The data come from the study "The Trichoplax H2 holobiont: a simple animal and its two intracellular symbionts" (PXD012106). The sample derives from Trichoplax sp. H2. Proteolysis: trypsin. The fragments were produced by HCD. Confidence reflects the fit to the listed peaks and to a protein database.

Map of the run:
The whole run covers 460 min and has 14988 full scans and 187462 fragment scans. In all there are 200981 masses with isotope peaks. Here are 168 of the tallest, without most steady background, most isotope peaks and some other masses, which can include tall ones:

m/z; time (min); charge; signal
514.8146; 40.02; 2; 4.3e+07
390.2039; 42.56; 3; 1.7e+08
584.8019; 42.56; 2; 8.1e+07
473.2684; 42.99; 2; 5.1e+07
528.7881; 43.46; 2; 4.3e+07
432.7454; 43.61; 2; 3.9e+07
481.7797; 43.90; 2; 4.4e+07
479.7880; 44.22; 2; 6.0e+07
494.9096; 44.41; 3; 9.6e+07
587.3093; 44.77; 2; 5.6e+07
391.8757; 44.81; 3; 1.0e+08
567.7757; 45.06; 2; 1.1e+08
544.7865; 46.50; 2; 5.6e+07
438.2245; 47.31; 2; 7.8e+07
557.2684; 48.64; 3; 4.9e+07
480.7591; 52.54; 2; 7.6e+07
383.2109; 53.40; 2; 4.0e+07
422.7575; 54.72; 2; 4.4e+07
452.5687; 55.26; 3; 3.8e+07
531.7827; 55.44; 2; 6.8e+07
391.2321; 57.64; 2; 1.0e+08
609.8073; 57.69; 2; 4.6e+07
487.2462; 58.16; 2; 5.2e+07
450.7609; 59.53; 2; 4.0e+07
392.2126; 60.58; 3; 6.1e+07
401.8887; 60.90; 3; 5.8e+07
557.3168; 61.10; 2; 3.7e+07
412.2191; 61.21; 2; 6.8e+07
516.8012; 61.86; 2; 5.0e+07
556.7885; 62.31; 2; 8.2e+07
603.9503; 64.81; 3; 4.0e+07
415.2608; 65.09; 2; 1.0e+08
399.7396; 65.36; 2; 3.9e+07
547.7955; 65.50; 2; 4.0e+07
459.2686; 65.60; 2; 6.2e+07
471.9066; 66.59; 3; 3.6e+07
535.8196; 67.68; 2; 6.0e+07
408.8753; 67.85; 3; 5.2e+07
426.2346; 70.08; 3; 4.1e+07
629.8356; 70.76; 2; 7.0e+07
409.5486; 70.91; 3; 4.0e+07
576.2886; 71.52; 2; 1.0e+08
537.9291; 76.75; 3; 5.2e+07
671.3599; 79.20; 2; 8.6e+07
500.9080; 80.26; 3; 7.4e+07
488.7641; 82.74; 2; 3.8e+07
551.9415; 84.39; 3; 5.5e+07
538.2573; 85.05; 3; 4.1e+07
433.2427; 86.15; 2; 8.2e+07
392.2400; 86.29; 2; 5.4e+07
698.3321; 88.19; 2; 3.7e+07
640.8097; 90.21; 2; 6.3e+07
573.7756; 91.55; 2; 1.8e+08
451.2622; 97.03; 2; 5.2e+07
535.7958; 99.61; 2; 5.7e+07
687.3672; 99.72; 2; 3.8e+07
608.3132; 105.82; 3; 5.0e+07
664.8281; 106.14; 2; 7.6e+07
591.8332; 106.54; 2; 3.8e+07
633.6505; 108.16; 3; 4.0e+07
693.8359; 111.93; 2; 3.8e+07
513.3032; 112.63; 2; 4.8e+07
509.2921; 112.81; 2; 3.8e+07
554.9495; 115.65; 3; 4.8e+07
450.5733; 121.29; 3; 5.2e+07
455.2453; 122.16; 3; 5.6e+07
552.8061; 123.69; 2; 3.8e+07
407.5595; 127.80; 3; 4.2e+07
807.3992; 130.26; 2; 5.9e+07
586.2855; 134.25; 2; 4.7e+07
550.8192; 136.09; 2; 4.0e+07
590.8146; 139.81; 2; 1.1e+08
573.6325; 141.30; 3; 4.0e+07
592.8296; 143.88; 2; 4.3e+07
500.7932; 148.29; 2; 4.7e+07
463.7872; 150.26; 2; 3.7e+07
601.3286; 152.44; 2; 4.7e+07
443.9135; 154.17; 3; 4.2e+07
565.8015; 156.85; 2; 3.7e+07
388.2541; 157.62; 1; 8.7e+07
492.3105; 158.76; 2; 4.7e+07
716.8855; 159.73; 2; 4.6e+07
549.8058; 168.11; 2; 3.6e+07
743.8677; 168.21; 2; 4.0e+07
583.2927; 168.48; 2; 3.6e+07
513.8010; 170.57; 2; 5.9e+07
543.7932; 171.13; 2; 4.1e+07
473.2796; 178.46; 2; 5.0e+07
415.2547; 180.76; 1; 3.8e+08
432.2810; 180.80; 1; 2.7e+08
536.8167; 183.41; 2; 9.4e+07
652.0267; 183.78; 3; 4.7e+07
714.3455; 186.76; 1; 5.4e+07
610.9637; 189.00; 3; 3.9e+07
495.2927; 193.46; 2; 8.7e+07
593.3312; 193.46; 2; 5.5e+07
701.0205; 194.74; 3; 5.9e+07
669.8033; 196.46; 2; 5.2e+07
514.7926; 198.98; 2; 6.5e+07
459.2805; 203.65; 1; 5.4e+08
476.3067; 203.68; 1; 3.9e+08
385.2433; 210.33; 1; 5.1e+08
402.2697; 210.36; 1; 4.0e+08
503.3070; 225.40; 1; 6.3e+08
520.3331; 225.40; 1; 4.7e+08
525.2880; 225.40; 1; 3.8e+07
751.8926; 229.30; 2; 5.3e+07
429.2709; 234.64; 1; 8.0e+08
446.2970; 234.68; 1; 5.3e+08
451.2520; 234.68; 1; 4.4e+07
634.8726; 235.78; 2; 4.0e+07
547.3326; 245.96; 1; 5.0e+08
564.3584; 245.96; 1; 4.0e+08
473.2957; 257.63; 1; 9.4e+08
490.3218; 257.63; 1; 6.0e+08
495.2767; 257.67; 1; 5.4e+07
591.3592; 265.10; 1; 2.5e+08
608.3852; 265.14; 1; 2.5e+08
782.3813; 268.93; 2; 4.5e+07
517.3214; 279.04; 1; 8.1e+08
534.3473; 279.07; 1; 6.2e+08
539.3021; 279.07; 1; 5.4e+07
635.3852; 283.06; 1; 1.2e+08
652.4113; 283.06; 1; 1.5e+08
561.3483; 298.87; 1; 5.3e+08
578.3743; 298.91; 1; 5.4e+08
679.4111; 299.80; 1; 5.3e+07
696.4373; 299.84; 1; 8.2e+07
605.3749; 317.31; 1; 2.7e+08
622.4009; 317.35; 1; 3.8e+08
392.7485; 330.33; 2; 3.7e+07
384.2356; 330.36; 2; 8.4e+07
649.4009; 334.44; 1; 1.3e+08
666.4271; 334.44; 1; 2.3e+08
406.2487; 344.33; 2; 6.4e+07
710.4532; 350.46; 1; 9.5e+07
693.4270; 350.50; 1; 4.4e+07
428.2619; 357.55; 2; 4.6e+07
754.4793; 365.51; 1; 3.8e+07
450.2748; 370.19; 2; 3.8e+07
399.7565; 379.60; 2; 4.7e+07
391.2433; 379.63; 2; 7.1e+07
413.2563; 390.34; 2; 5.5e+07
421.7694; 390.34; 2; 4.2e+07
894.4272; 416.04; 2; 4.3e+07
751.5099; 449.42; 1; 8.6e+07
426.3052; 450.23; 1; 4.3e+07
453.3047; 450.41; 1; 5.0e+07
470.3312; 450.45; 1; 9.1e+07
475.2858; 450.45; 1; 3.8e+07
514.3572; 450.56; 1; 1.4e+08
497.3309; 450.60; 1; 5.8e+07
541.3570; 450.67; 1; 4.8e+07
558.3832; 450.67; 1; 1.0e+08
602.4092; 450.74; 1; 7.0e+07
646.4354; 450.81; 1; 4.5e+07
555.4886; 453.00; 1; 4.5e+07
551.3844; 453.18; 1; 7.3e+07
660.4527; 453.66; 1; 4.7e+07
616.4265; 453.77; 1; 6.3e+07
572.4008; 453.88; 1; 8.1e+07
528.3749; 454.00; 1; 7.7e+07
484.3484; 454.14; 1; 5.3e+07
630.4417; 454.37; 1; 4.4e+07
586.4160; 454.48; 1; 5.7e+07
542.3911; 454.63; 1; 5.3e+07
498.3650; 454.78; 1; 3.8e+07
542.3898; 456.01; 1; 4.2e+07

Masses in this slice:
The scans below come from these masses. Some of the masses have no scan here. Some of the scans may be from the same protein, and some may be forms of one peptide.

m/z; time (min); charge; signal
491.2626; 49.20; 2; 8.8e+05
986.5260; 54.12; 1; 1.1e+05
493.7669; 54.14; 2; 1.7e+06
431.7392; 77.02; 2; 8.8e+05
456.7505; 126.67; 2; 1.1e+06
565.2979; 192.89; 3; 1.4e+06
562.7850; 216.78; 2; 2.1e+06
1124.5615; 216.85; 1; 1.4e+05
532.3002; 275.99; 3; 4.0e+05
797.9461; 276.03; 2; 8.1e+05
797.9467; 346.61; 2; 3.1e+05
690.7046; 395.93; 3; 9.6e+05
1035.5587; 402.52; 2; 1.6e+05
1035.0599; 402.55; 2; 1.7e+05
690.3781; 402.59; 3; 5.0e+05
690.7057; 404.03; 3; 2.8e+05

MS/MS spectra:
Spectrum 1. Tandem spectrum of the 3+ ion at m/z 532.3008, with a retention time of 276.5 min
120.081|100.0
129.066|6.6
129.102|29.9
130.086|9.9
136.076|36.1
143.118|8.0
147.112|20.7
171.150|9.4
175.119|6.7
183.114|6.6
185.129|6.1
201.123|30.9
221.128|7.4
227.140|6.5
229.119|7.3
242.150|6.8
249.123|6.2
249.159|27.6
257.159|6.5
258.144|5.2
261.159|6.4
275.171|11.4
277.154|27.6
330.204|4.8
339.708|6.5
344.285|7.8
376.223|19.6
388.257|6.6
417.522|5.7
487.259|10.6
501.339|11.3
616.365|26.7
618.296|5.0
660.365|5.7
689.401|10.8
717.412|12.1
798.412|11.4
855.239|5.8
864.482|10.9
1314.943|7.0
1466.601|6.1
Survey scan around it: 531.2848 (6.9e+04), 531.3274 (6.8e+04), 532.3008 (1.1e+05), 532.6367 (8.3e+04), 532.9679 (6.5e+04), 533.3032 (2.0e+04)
Best hit: IYVVQGAFTDLIQK (99%)
Protein: Uncharacterized protein (TRIADDRAFT_63905, B3RTI7, Trichoplax adhaerens)
Labelled peaks: y1 147.11, y2 275.17, y3 388.26, y4 501.34, y5 616.37, y6 717.41, y7 864.48, b2 277.15, b3 376.22, b6 660.37, y1-18 129.10, y1-17 130.09, y2-18 257.16, y2-17 258.14, a2 249.16, internal-GA 129.07, internal-DL-28 201.12, internal-FT-28 221.13, internal-DL 229.12, internal-IQ 242.15, internal-FT 249.12, F immonium 120.08, Y immonium 136.08

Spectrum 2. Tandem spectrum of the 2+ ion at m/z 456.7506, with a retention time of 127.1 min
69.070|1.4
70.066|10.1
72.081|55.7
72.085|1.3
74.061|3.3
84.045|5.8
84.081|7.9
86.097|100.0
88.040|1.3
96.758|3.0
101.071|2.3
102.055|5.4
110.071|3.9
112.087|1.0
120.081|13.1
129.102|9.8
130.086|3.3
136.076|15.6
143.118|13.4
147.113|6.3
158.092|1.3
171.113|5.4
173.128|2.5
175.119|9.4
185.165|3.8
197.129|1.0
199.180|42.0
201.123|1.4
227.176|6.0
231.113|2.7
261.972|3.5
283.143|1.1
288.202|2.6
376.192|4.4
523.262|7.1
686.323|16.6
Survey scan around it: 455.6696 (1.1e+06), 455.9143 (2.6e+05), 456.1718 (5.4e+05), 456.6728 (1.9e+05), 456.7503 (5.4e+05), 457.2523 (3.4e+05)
Best hit: LIYFNSR (95%)
Protein: Uncharacterized protein (TRIADDRAFT_63905, B3RTI7, Trichoplax adhaerens)
Labelled peaks: y1 175.12, y3 376.19, y4 523.26, y5 686.32, b2 227.18, y1-17 158.09, a2 199.18, L/I immonium 86.10, R-17 immonium 112.09, F immonium 120.08, Y immonium 136.08

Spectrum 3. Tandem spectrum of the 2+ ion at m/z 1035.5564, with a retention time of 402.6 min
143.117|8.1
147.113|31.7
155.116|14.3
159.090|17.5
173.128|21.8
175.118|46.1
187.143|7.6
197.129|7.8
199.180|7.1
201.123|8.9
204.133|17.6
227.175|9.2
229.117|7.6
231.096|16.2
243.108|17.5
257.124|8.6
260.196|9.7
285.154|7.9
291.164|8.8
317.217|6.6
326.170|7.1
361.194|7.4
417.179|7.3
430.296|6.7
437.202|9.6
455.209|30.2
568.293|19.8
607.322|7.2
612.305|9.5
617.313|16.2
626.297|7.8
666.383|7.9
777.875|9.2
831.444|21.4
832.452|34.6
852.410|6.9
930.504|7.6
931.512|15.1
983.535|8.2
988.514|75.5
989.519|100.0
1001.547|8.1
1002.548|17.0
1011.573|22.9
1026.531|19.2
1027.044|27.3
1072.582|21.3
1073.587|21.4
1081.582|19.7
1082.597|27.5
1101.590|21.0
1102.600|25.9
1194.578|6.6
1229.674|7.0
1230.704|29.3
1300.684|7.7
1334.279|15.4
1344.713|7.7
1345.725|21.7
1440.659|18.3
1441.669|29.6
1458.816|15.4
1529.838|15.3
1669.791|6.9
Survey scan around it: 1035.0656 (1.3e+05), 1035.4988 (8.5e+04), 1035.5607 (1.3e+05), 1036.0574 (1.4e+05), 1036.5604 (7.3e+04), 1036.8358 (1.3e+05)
Best hit: GINQQALDKLPGLN[Deamidated]GLFDR (45%)
Protein: Uncharacterized protein (TRIADDRAFT_63905, B3RTI7, Trichoplax adhaerens), if the peptide is right
Labelled peaks: y1 175.12, y5 607.32, y9 989.52, y10 1102.60, y11 1230.70, y12 1345.73, y13 1458.82, y14 1529.84, b3 285.15, b6 612.31, b10 1081.58, b13-17^2+ 666.38, a2 143.12, precursor-18^2+ 1026.53, precursor-17^2+ 1027.04

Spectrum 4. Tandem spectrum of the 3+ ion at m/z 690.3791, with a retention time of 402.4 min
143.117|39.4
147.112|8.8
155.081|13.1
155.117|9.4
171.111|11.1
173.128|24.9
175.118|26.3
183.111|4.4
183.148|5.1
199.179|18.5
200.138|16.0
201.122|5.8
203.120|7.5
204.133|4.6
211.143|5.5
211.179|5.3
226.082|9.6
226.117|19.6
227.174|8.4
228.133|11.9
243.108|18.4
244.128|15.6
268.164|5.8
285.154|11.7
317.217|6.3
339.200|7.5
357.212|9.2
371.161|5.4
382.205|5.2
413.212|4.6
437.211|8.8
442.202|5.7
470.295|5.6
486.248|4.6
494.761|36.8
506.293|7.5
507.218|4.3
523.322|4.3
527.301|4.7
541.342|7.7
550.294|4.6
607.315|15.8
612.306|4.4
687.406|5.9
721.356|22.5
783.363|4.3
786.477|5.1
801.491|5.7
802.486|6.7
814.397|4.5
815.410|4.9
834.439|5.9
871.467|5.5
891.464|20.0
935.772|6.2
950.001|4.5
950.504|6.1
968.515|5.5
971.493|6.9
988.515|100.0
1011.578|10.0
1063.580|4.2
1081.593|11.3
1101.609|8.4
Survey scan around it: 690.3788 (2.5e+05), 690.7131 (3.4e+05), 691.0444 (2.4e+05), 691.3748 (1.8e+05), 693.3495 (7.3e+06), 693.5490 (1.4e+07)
Best hit: GINQQALDKLPGLNGLFDR (99%)
Protein: Uncharacterized protein (TRIADDRAFT_63905, B3RTI7, Trichoplax adhaerens)
Labelled peaks: y1 175.12, y3 437.21, y4 550.29, y5 607.32, y6 721.36, y7 834.44, y8 891.46, y9 988.52, y9^2+ 494.76, y17^2+ 950.00, b2 171.11, b3 285.15, b4 413.21, b6 612.31, b9 968.52, b10 1081.59, y9-17 971.49, y9-17^2+ 486.25, b9-18 950.50, b10-18 1063.58, a2 143.12, internal-PG 155.08, internal-LP-28 183.15, internal-IN-28 200.14, internal-LP 211.14, internal-IN 228.13, internal-NQ 243.11, internal-DK 244.13, internal-LPG 268.16, internal-LDK 357.21, internal-PGLN 382.21, internal-NQQA 442.20, internal-LDKL 470.30

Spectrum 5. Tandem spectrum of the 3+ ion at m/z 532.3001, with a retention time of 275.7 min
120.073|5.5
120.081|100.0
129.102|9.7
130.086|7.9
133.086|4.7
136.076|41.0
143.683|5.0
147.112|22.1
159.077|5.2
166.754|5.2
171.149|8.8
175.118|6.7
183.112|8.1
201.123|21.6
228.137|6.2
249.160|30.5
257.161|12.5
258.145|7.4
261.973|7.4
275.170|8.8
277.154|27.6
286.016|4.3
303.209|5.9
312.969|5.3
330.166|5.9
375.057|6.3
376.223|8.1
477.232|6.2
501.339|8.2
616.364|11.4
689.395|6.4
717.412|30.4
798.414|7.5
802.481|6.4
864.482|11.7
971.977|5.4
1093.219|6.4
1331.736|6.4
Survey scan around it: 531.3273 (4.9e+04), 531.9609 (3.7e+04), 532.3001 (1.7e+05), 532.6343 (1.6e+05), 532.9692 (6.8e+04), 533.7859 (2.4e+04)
Same precursor as scan 1. Recurring here: scan 1's b2, b3, y1, y2, y4, y5, y6 and y7.
Best hit: IYVVQGAFTDLIQK (99%)
Protein: Uncharacterized protein (TRIADDRAFT_63905, B3RTI7, Trichoplax adhaerens)
Labelled peaks: y1 147.11, y2 275.17, y4 501.34, y5 616.36, y6 717.41, y7 864.48, b2 277.15, b3 376.22, y1-18 129.10, y1-17 130.09, y2-18 257.16, y2-17 258.15, a2 249.16, internal-TDL 330.17, internal-FTDL 477.23, F immonium 120.08, Y immonium 136.08

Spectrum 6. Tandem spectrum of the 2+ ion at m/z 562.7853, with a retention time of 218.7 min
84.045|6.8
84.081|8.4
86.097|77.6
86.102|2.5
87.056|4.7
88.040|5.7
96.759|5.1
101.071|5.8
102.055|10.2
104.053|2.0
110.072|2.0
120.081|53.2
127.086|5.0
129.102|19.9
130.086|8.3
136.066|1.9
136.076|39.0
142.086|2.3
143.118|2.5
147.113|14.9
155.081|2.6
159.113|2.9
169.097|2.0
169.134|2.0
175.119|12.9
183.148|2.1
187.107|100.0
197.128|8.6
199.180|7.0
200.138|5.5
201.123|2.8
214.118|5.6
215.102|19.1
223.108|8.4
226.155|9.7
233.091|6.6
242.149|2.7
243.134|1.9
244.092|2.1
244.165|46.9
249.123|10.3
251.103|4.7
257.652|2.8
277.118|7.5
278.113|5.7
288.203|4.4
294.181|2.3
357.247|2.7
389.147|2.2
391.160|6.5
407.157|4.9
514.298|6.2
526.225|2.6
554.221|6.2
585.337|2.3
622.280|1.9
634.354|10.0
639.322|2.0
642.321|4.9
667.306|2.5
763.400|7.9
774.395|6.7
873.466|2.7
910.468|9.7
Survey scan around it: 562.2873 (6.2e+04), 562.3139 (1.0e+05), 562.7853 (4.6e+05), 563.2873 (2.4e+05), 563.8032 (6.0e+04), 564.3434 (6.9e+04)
Best hit: DVFENYIPK (99%)
Protein: Uncharacterized protein (TRIADDRAFT_63905, B3RTI7, Trichoplax adhaerens)
Labelled peaks: y1 147.11, y2 244.17, y3 357.25, y5 634.35, y6 763.40, y7 910.47, b2 215.10, y1-18 129.10, y1-17 130.09, y2-18 226.16, a1 88.04, a2 187.11, internal-EN 244.09, internal-FE-28 249.12, internal-FE 277.12, internal-NY 278.11, internal-ENY-18 389.15, internal-FEN 391.16, internal-ENY 407.16, internal-FENY 554.22, E-18 immonium 84.05, K-17 immonium 84.08, L/I immonium 86.10, N immonium 87.06, E immonium 102.06, F immonium 120.08, Y immonium 136.08

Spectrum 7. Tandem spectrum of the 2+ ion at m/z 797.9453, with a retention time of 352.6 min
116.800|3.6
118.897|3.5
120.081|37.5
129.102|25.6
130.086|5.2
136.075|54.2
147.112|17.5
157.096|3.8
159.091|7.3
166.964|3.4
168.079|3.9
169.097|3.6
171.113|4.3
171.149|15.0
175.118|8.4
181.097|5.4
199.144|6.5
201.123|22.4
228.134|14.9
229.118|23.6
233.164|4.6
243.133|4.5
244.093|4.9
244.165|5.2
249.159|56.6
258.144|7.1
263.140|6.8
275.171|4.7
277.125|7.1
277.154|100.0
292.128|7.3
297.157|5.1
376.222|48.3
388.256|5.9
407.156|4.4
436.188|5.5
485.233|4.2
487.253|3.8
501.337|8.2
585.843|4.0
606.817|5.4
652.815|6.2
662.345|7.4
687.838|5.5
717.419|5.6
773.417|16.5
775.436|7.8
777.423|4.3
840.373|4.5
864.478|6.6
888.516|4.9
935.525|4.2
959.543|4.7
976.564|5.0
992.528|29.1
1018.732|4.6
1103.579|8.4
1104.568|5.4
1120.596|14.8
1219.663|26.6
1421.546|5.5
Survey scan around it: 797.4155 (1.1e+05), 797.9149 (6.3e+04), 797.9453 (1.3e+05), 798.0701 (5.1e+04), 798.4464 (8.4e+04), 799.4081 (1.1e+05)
The same neutral mass as scan 5, at another charge, but 77 min later. Recurring here: that scan's b2, b3, y1, y2, y4, y6 and y7.
Best hit: IYVVQGAFTDLIQK (99%)
Protein: Uncharacterized protein (TRIADDRAFT_63905, B3RTI7, Trichoplax adhaerens)
Labelled peaks: y1 147.11, y2 275.17, y3 388.26, y4 501.34, y6 717.42, y7 864.48, y8 935.53, y9 992.53, y10 1120.60, y11 1219.66, b2 277.15, b3 376.22, y1-18 129.10, y1-17 130.09, y2-17 258.14, y10-17 1103.58, a2 249.16, internal-VV-28 171.15, internal-VV 199.14, internal-DL-28 201.12, internal-VQ 228.13, internal-DL 229.12, internal-YV 263.14, F immonium 120.08, Y immonium 136.08

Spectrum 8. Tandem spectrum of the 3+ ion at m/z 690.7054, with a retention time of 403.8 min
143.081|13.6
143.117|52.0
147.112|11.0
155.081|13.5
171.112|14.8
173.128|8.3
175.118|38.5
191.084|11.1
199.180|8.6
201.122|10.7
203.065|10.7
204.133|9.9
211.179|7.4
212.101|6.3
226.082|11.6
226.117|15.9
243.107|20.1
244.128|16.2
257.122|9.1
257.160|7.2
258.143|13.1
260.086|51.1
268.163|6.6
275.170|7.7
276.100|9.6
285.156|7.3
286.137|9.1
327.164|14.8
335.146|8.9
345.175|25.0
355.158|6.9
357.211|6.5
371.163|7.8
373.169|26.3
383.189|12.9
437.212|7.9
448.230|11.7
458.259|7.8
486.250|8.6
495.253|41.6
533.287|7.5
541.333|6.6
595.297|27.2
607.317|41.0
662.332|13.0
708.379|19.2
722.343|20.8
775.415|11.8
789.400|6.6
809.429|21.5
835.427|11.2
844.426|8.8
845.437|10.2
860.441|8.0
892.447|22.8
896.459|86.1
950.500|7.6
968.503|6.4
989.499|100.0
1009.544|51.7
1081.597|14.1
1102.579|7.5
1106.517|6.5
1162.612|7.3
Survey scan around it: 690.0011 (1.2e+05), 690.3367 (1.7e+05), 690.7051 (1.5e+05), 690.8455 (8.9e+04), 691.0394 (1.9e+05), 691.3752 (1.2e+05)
Relative to scan 4, the neutral mass is about 0.98 Da heavier. Shared peaks include scan 4's b2, b3, b9, b10, y1, y3 and y5. Moved by the same mass, divided by the ion's charge: that scan's y6 to 722.34, y7 to 835.43, y8 to 892.45, y9 to 989.50, y9^2+ to 495.25.
Best hit: GINQQALDKLPGLN[Deamidated]GLFDR (99%)
Protein: Uncharacterized protein (TRIADDRAFT_63905, B3RTI7, Trichoplax adhaerens)
Labelled peaks: y1 175.12, y3 437.21, y5 607.32, y6 722.34, y7 835.43, y8 892.45, y9 989.50, y9^2+ 495.25, y10 1102.58, y17^2+ 950.50, b2 171.11, b3 285.16, b9 968.50, b10 1081.60, y9-18^2+ 486.25, a2 143.12, a3 257.16, internal-LPG 268.16, internal-GLN[Deamidated] 286.14, internal-LDK 357.21, internal-NQQ 371.16, internal-PGLN[Deamidated] 383.19

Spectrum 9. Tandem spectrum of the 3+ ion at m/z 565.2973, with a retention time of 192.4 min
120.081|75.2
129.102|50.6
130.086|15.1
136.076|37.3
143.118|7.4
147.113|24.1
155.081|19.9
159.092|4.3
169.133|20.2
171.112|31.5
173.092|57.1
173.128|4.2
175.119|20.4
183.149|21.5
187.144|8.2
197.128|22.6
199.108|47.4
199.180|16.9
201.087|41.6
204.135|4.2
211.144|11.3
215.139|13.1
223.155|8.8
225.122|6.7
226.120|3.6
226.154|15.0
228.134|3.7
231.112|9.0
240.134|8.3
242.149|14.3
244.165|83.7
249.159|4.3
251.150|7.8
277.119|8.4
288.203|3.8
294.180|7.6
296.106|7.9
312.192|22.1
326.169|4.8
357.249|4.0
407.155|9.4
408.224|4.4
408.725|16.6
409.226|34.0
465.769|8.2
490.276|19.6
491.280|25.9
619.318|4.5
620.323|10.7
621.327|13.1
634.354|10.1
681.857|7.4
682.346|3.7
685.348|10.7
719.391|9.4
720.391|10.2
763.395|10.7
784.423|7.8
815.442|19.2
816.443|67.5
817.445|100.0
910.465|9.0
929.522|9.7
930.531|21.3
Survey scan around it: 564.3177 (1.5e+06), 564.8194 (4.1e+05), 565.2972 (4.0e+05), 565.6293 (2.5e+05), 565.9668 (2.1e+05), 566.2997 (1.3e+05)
Relative to scan 6, the neutral mass is about 569.31 Da heavier. Shared peaks include that scan's y1, y2, y3, y5, y6 and y7. Moved by the same mass: that scan's b2 to 784.42 (b7 here).
Best hit: AEIQKDVFENYIPK (99%)
Protein: Uncharacterized protein (TRIADDRAFT_63905, B3RTI7, Trichoplax adhaerens)
Labelled peaks: y1 147.11, y2 244.17, y3 357.25, y5 634.35, y6 763.40, y7 910.47, b2 201.09, b6 685.35, b7 784.42, y1-18 129.10, y1-17 130.09, y2-18 226.15, y11-18^2+ 681.86, y11-17^2+ 682.35, a2 173.09, internal-ENY 407.16, F immonium 120.08, Y immonium 136.08
Probable second peptide in the scan: TPLPVEPFAR (2+, m/z 563.82): y1 175.12, b2 199.11, b3 312.19, y4 490.28, y5 619.32, y7 815.44

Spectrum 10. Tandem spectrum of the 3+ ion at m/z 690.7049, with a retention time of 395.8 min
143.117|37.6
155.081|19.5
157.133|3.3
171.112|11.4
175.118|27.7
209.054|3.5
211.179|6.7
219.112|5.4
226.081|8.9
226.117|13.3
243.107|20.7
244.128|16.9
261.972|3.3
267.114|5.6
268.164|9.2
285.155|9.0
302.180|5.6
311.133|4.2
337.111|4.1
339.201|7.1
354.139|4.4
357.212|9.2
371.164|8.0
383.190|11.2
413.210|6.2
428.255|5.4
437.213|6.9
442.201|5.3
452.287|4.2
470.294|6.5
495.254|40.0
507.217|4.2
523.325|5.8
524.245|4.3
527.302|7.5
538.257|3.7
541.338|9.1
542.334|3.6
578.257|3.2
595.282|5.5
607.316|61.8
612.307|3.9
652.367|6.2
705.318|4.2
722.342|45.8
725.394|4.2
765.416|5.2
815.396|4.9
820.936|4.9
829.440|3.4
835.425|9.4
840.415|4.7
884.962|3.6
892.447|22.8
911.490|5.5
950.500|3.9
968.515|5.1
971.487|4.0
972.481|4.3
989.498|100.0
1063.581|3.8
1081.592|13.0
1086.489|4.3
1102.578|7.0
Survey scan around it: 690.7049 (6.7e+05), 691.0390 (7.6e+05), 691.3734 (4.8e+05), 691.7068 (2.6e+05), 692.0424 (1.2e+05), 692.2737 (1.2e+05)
The same precursor as scan 8, but 8 min earlier. The peaks in common include that scan's y5, y6, y7, y8, y9, y9^2+, y10 and y17^2+.
Best hit: GINQQALDKLPGLN[Deamidated]GLFDR (99%)
Protein: Uncharacterized protein (TRIADDRAFT_63905, B3RTI7, Trichoplax adhaerens)
Labelled peaks: y1 175.12, y3 437.21, y3^2+ 219.11, y5 607.32, y6 722.34, y7 835.43, y8 892.45, y9 989.50, y9^2+ 495.25, y10 1102.58, y14^2+ 765.42, y15^2+ 829.44, y17^2+ 950.50, b2 171.11, b3 285.16, b4 413.21, b6 612.31, b7 725.39, b8 840.42, b9 968.52, b10 1081.59, y6-17 705.32, y9-18 971.49, y9-17 972.48, y15-17^2+ 820.94, y16-17^2+ 884.96, b5-17 524.25, b6-17 595.28, b10-18 1063.58, a2 143.12, internal-PG 155.08, internal-NQ 243.11, internal-DK 244.13, internal-LPG 268.16, internal-LDK 357.21, internal-NQQ 371.16, internal-PGLN[Deamidated] 383.19, internal-NQQA 442.20, internal-LDKL 470.29

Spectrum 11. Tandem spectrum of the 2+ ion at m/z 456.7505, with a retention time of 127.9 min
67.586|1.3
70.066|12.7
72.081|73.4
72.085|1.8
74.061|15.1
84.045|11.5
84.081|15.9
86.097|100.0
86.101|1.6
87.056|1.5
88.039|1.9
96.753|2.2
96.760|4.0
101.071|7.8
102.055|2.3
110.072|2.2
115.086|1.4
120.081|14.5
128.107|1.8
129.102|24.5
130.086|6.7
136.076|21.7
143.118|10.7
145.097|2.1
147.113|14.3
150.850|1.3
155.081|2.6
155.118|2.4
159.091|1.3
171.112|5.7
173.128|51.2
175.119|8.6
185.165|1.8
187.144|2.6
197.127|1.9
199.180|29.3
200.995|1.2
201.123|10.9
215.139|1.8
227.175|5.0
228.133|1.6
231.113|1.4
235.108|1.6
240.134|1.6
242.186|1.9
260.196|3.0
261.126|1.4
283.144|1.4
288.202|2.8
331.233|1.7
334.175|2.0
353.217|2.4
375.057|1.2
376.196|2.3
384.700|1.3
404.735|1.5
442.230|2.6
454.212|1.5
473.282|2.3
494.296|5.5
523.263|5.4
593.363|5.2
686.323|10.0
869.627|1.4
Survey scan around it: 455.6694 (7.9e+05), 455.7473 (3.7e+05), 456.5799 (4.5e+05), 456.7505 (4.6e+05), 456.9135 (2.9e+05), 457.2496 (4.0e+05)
The same precursor as scan 2. Shared peaks include that scan's b2, y1, y3, y4 and y5.
Best hit: LIYFNSR (80%)
Protein: Uncharacterized protein (TRIADDRAFT_63905, B3RTI7, Trichoplax adhaerens), if the peptide is right
Labelled peaks: y1 175.12, y3 376.20, y4 523.26, y5 686.32, b2 227.18, a2 199.18, L/I immonium 86.10, N immonium 87.06, F immonium 120.08, Y immonium 136.08

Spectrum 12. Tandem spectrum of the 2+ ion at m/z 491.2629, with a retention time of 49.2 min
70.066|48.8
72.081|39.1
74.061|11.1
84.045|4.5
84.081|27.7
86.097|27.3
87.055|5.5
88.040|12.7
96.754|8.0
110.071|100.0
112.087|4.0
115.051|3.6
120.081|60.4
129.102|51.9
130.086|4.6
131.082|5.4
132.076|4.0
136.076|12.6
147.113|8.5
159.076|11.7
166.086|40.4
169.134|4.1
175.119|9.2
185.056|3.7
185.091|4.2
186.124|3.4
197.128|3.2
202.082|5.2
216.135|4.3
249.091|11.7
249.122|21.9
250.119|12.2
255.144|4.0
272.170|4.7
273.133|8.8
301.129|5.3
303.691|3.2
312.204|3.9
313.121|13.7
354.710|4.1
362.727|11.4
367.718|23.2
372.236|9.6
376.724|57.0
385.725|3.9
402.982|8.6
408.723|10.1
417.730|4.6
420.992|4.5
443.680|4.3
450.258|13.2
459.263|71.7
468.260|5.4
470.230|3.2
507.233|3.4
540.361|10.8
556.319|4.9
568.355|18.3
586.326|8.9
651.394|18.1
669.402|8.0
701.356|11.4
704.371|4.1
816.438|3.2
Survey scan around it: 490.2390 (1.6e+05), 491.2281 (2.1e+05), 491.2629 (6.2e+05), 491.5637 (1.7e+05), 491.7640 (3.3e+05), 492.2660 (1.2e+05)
Best hit: SKRPVTM[Oxidation]F (99%)
Protein: Uncharacterized protein (TRIADDRAFT_63905, B3RTI7, Trichoplax adhaerens)
Labelled peaks: y1 166.09, y2 313.12, b2 216.14, b3 372.24, b5 568.36, b6 669.40, b7 816.44, b7^2+ 408.72, y2-64 249.12, b6-18 651.39, a5 540.36, precursor-64^2+ 459.26, P immonium 70.07, V immonium 72.08, T immonium 74.06, K-17 immonium 84.08, R-17 immonium 112.09, F immonium 120.08

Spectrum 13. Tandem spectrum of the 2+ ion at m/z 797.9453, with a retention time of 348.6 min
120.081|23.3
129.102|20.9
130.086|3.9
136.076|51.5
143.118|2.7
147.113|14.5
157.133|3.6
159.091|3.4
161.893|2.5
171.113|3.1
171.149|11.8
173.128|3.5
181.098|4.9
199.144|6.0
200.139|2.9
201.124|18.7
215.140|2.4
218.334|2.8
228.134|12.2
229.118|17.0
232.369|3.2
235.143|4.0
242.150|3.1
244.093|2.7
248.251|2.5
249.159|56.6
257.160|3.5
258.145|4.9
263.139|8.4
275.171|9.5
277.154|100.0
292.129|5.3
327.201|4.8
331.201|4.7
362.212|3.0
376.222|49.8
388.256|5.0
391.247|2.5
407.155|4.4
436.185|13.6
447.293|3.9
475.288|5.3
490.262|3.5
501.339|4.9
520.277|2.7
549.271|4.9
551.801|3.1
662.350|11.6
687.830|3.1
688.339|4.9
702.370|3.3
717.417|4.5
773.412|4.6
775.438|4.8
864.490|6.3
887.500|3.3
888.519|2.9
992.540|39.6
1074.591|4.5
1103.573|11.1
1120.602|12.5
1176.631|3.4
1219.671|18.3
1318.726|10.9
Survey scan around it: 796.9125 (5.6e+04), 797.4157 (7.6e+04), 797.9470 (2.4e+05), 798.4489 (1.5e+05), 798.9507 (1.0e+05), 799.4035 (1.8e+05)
Same precursor as scan 7, but 4 min earlier. Recurring here: that scan's y2, y3, y4, y6, y7, y9, y10 and y11.
Best hit: IYVVQGAFTDLIQK (99%)
Protein: Uncharacterized protein (TRIADDRAFT_63905, B3RTI7, Trichoplax adhaerens)
Labelled peaks: y1 147.11, y2 275.17, y3 388.26, y4 501.34, y6 717.42, y7 864.49, y9 992.54, y10 1120.60, y11 1219.67, y12 1318.73, b2 277.15, b3 376.22, b4 475.29, y1-18 129.10, y1-17 130.09, y2-18 257.16, y2-17 258.15, y10-17 1103.57, y10-18^2+ 551.80, a2 249.16, a4 447.29, internal-VV-28 171.15, internal-VV 199.14, internal-VQ-28 200.14, internal-VQ 228.13, internal-YV-28 235.14, internal-IQ 242.15, internal-YV 263.14, internal-VVQ 327.20, internal-YVVQ 490.26, F immonium 120.08, Y immonium 136.08
Probable second peptide in the scan: VEYQDALLLLC[Carbamidomethyl]EK (2+, m/z 797.41): b2 229.12, y3 436.19, y4 549.27, y5 662.35, y6 775.44, y7 888.52, y9 1074.59

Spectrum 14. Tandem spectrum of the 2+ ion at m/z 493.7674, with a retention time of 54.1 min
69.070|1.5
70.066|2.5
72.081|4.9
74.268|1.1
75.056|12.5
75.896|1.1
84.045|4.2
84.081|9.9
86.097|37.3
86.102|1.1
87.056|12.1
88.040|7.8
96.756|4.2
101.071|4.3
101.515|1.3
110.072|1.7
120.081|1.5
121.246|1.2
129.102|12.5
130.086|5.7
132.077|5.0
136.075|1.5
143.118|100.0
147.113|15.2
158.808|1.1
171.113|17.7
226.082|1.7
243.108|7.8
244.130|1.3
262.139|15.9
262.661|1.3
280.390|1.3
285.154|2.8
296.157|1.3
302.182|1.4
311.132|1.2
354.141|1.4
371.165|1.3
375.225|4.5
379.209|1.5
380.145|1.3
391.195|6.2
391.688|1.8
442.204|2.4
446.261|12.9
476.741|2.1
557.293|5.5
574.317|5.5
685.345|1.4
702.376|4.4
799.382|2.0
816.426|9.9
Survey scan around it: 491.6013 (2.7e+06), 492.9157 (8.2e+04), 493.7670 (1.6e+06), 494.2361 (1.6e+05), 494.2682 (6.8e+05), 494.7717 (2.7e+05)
Best hit: GINQQALDK (99%)
Protein: Uncharacterized protein (TRIADDRAFT_63905, B3RTI7, Trichoplax adhaerens)
Labelled peaks: y1 147.11, y2 262.14, y3 375.23, y4 446.26, y5 574.32, y6 702.38, y7 816.43, b2 171.11, b3 285.15, y1-18 129.10, y1-17 130.09, y2-18 244.13, y5-17 557.29, y6-17 685.35, y7-17 799.38, a2 143.12, internal-NQ 243.11, internal-NQQ 371.17, internal-NQQA 442.20, Q-17 immonium 84.05, K-17 immonium 84.08, L/I immonium 86.10, N immonium 87.06, D immonium 88.04, Q immonium 101.07

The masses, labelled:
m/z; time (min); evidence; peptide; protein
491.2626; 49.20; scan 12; SKRPVTM[Oxidation]F; Uncharacterized protein (B3RTI7)
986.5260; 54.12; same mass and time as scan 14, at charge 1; GINQQALDK; Uncharacterized protein (B3RTI7)
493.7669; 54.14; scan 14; GINQQALDK; Uncharacterized protein (B3RTI7)
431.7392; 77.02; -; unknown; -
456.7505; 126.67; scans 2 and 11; LIYFNSR; Uncharacterized protein (B3RTI7)
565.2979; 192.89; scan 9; AEIQKDVFENYIPK; Uncharacterized protein (B3RTI7)
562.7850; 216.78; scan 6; DVFENYIPK; Uncharacterized protein (B3RTI7)
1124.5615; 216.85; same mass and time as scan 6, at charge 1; DVFENYIPK; Uncharacterized protein (B3RTI7)
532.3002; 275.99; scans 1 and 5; IYVVQGAFTDLIQK; Uncharacterized protein (B3RTI7)
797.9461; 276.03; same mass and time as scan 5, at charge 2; IYVVQGAFTDLIQK; Uncharacterized protein (B3RTI7)
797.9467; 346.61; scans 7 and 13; IYVVQGAFTDLIQK; Uncharacterized protein (B3RTI7)
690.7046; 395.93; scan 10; GINQQALDKLPGLN[Deamidated]GLFDR; Uncharacterized protein (B3RTI7)
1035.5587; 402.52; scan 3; GINQQALDKLPGLN[Deamidated]GLFDR (only a guess); Uncharacterized protein (B3RTI7), if the peptide is right
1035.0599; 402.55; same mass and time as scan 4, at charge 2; GINQQALDKLPGLNGLFDR; Uncharacterized protein (B3RTI7)
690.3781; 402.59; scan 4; GINQQALDKLPGLNGLFDR; Uncharacterized protein (B3RTI7)
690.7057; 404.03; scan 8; GINQQALDKLPGLN[Deamidated]GLFDR; Uncharacterized protein (B3RTI7)

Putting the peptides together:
- Scans 1, 2, 4, 5, 6, 7, 8, 9, 10, 12, 13 and 14: 7 peptides of Uncharacterized protein (TRIADDRAFT_63905, B3RTI7, Trichoplax adhaerens). These scans cover residues 6-12, 90-103, 117-130, 168-186 and 198-205 of its 205 residues. Scans 3 and 11 may belong here too.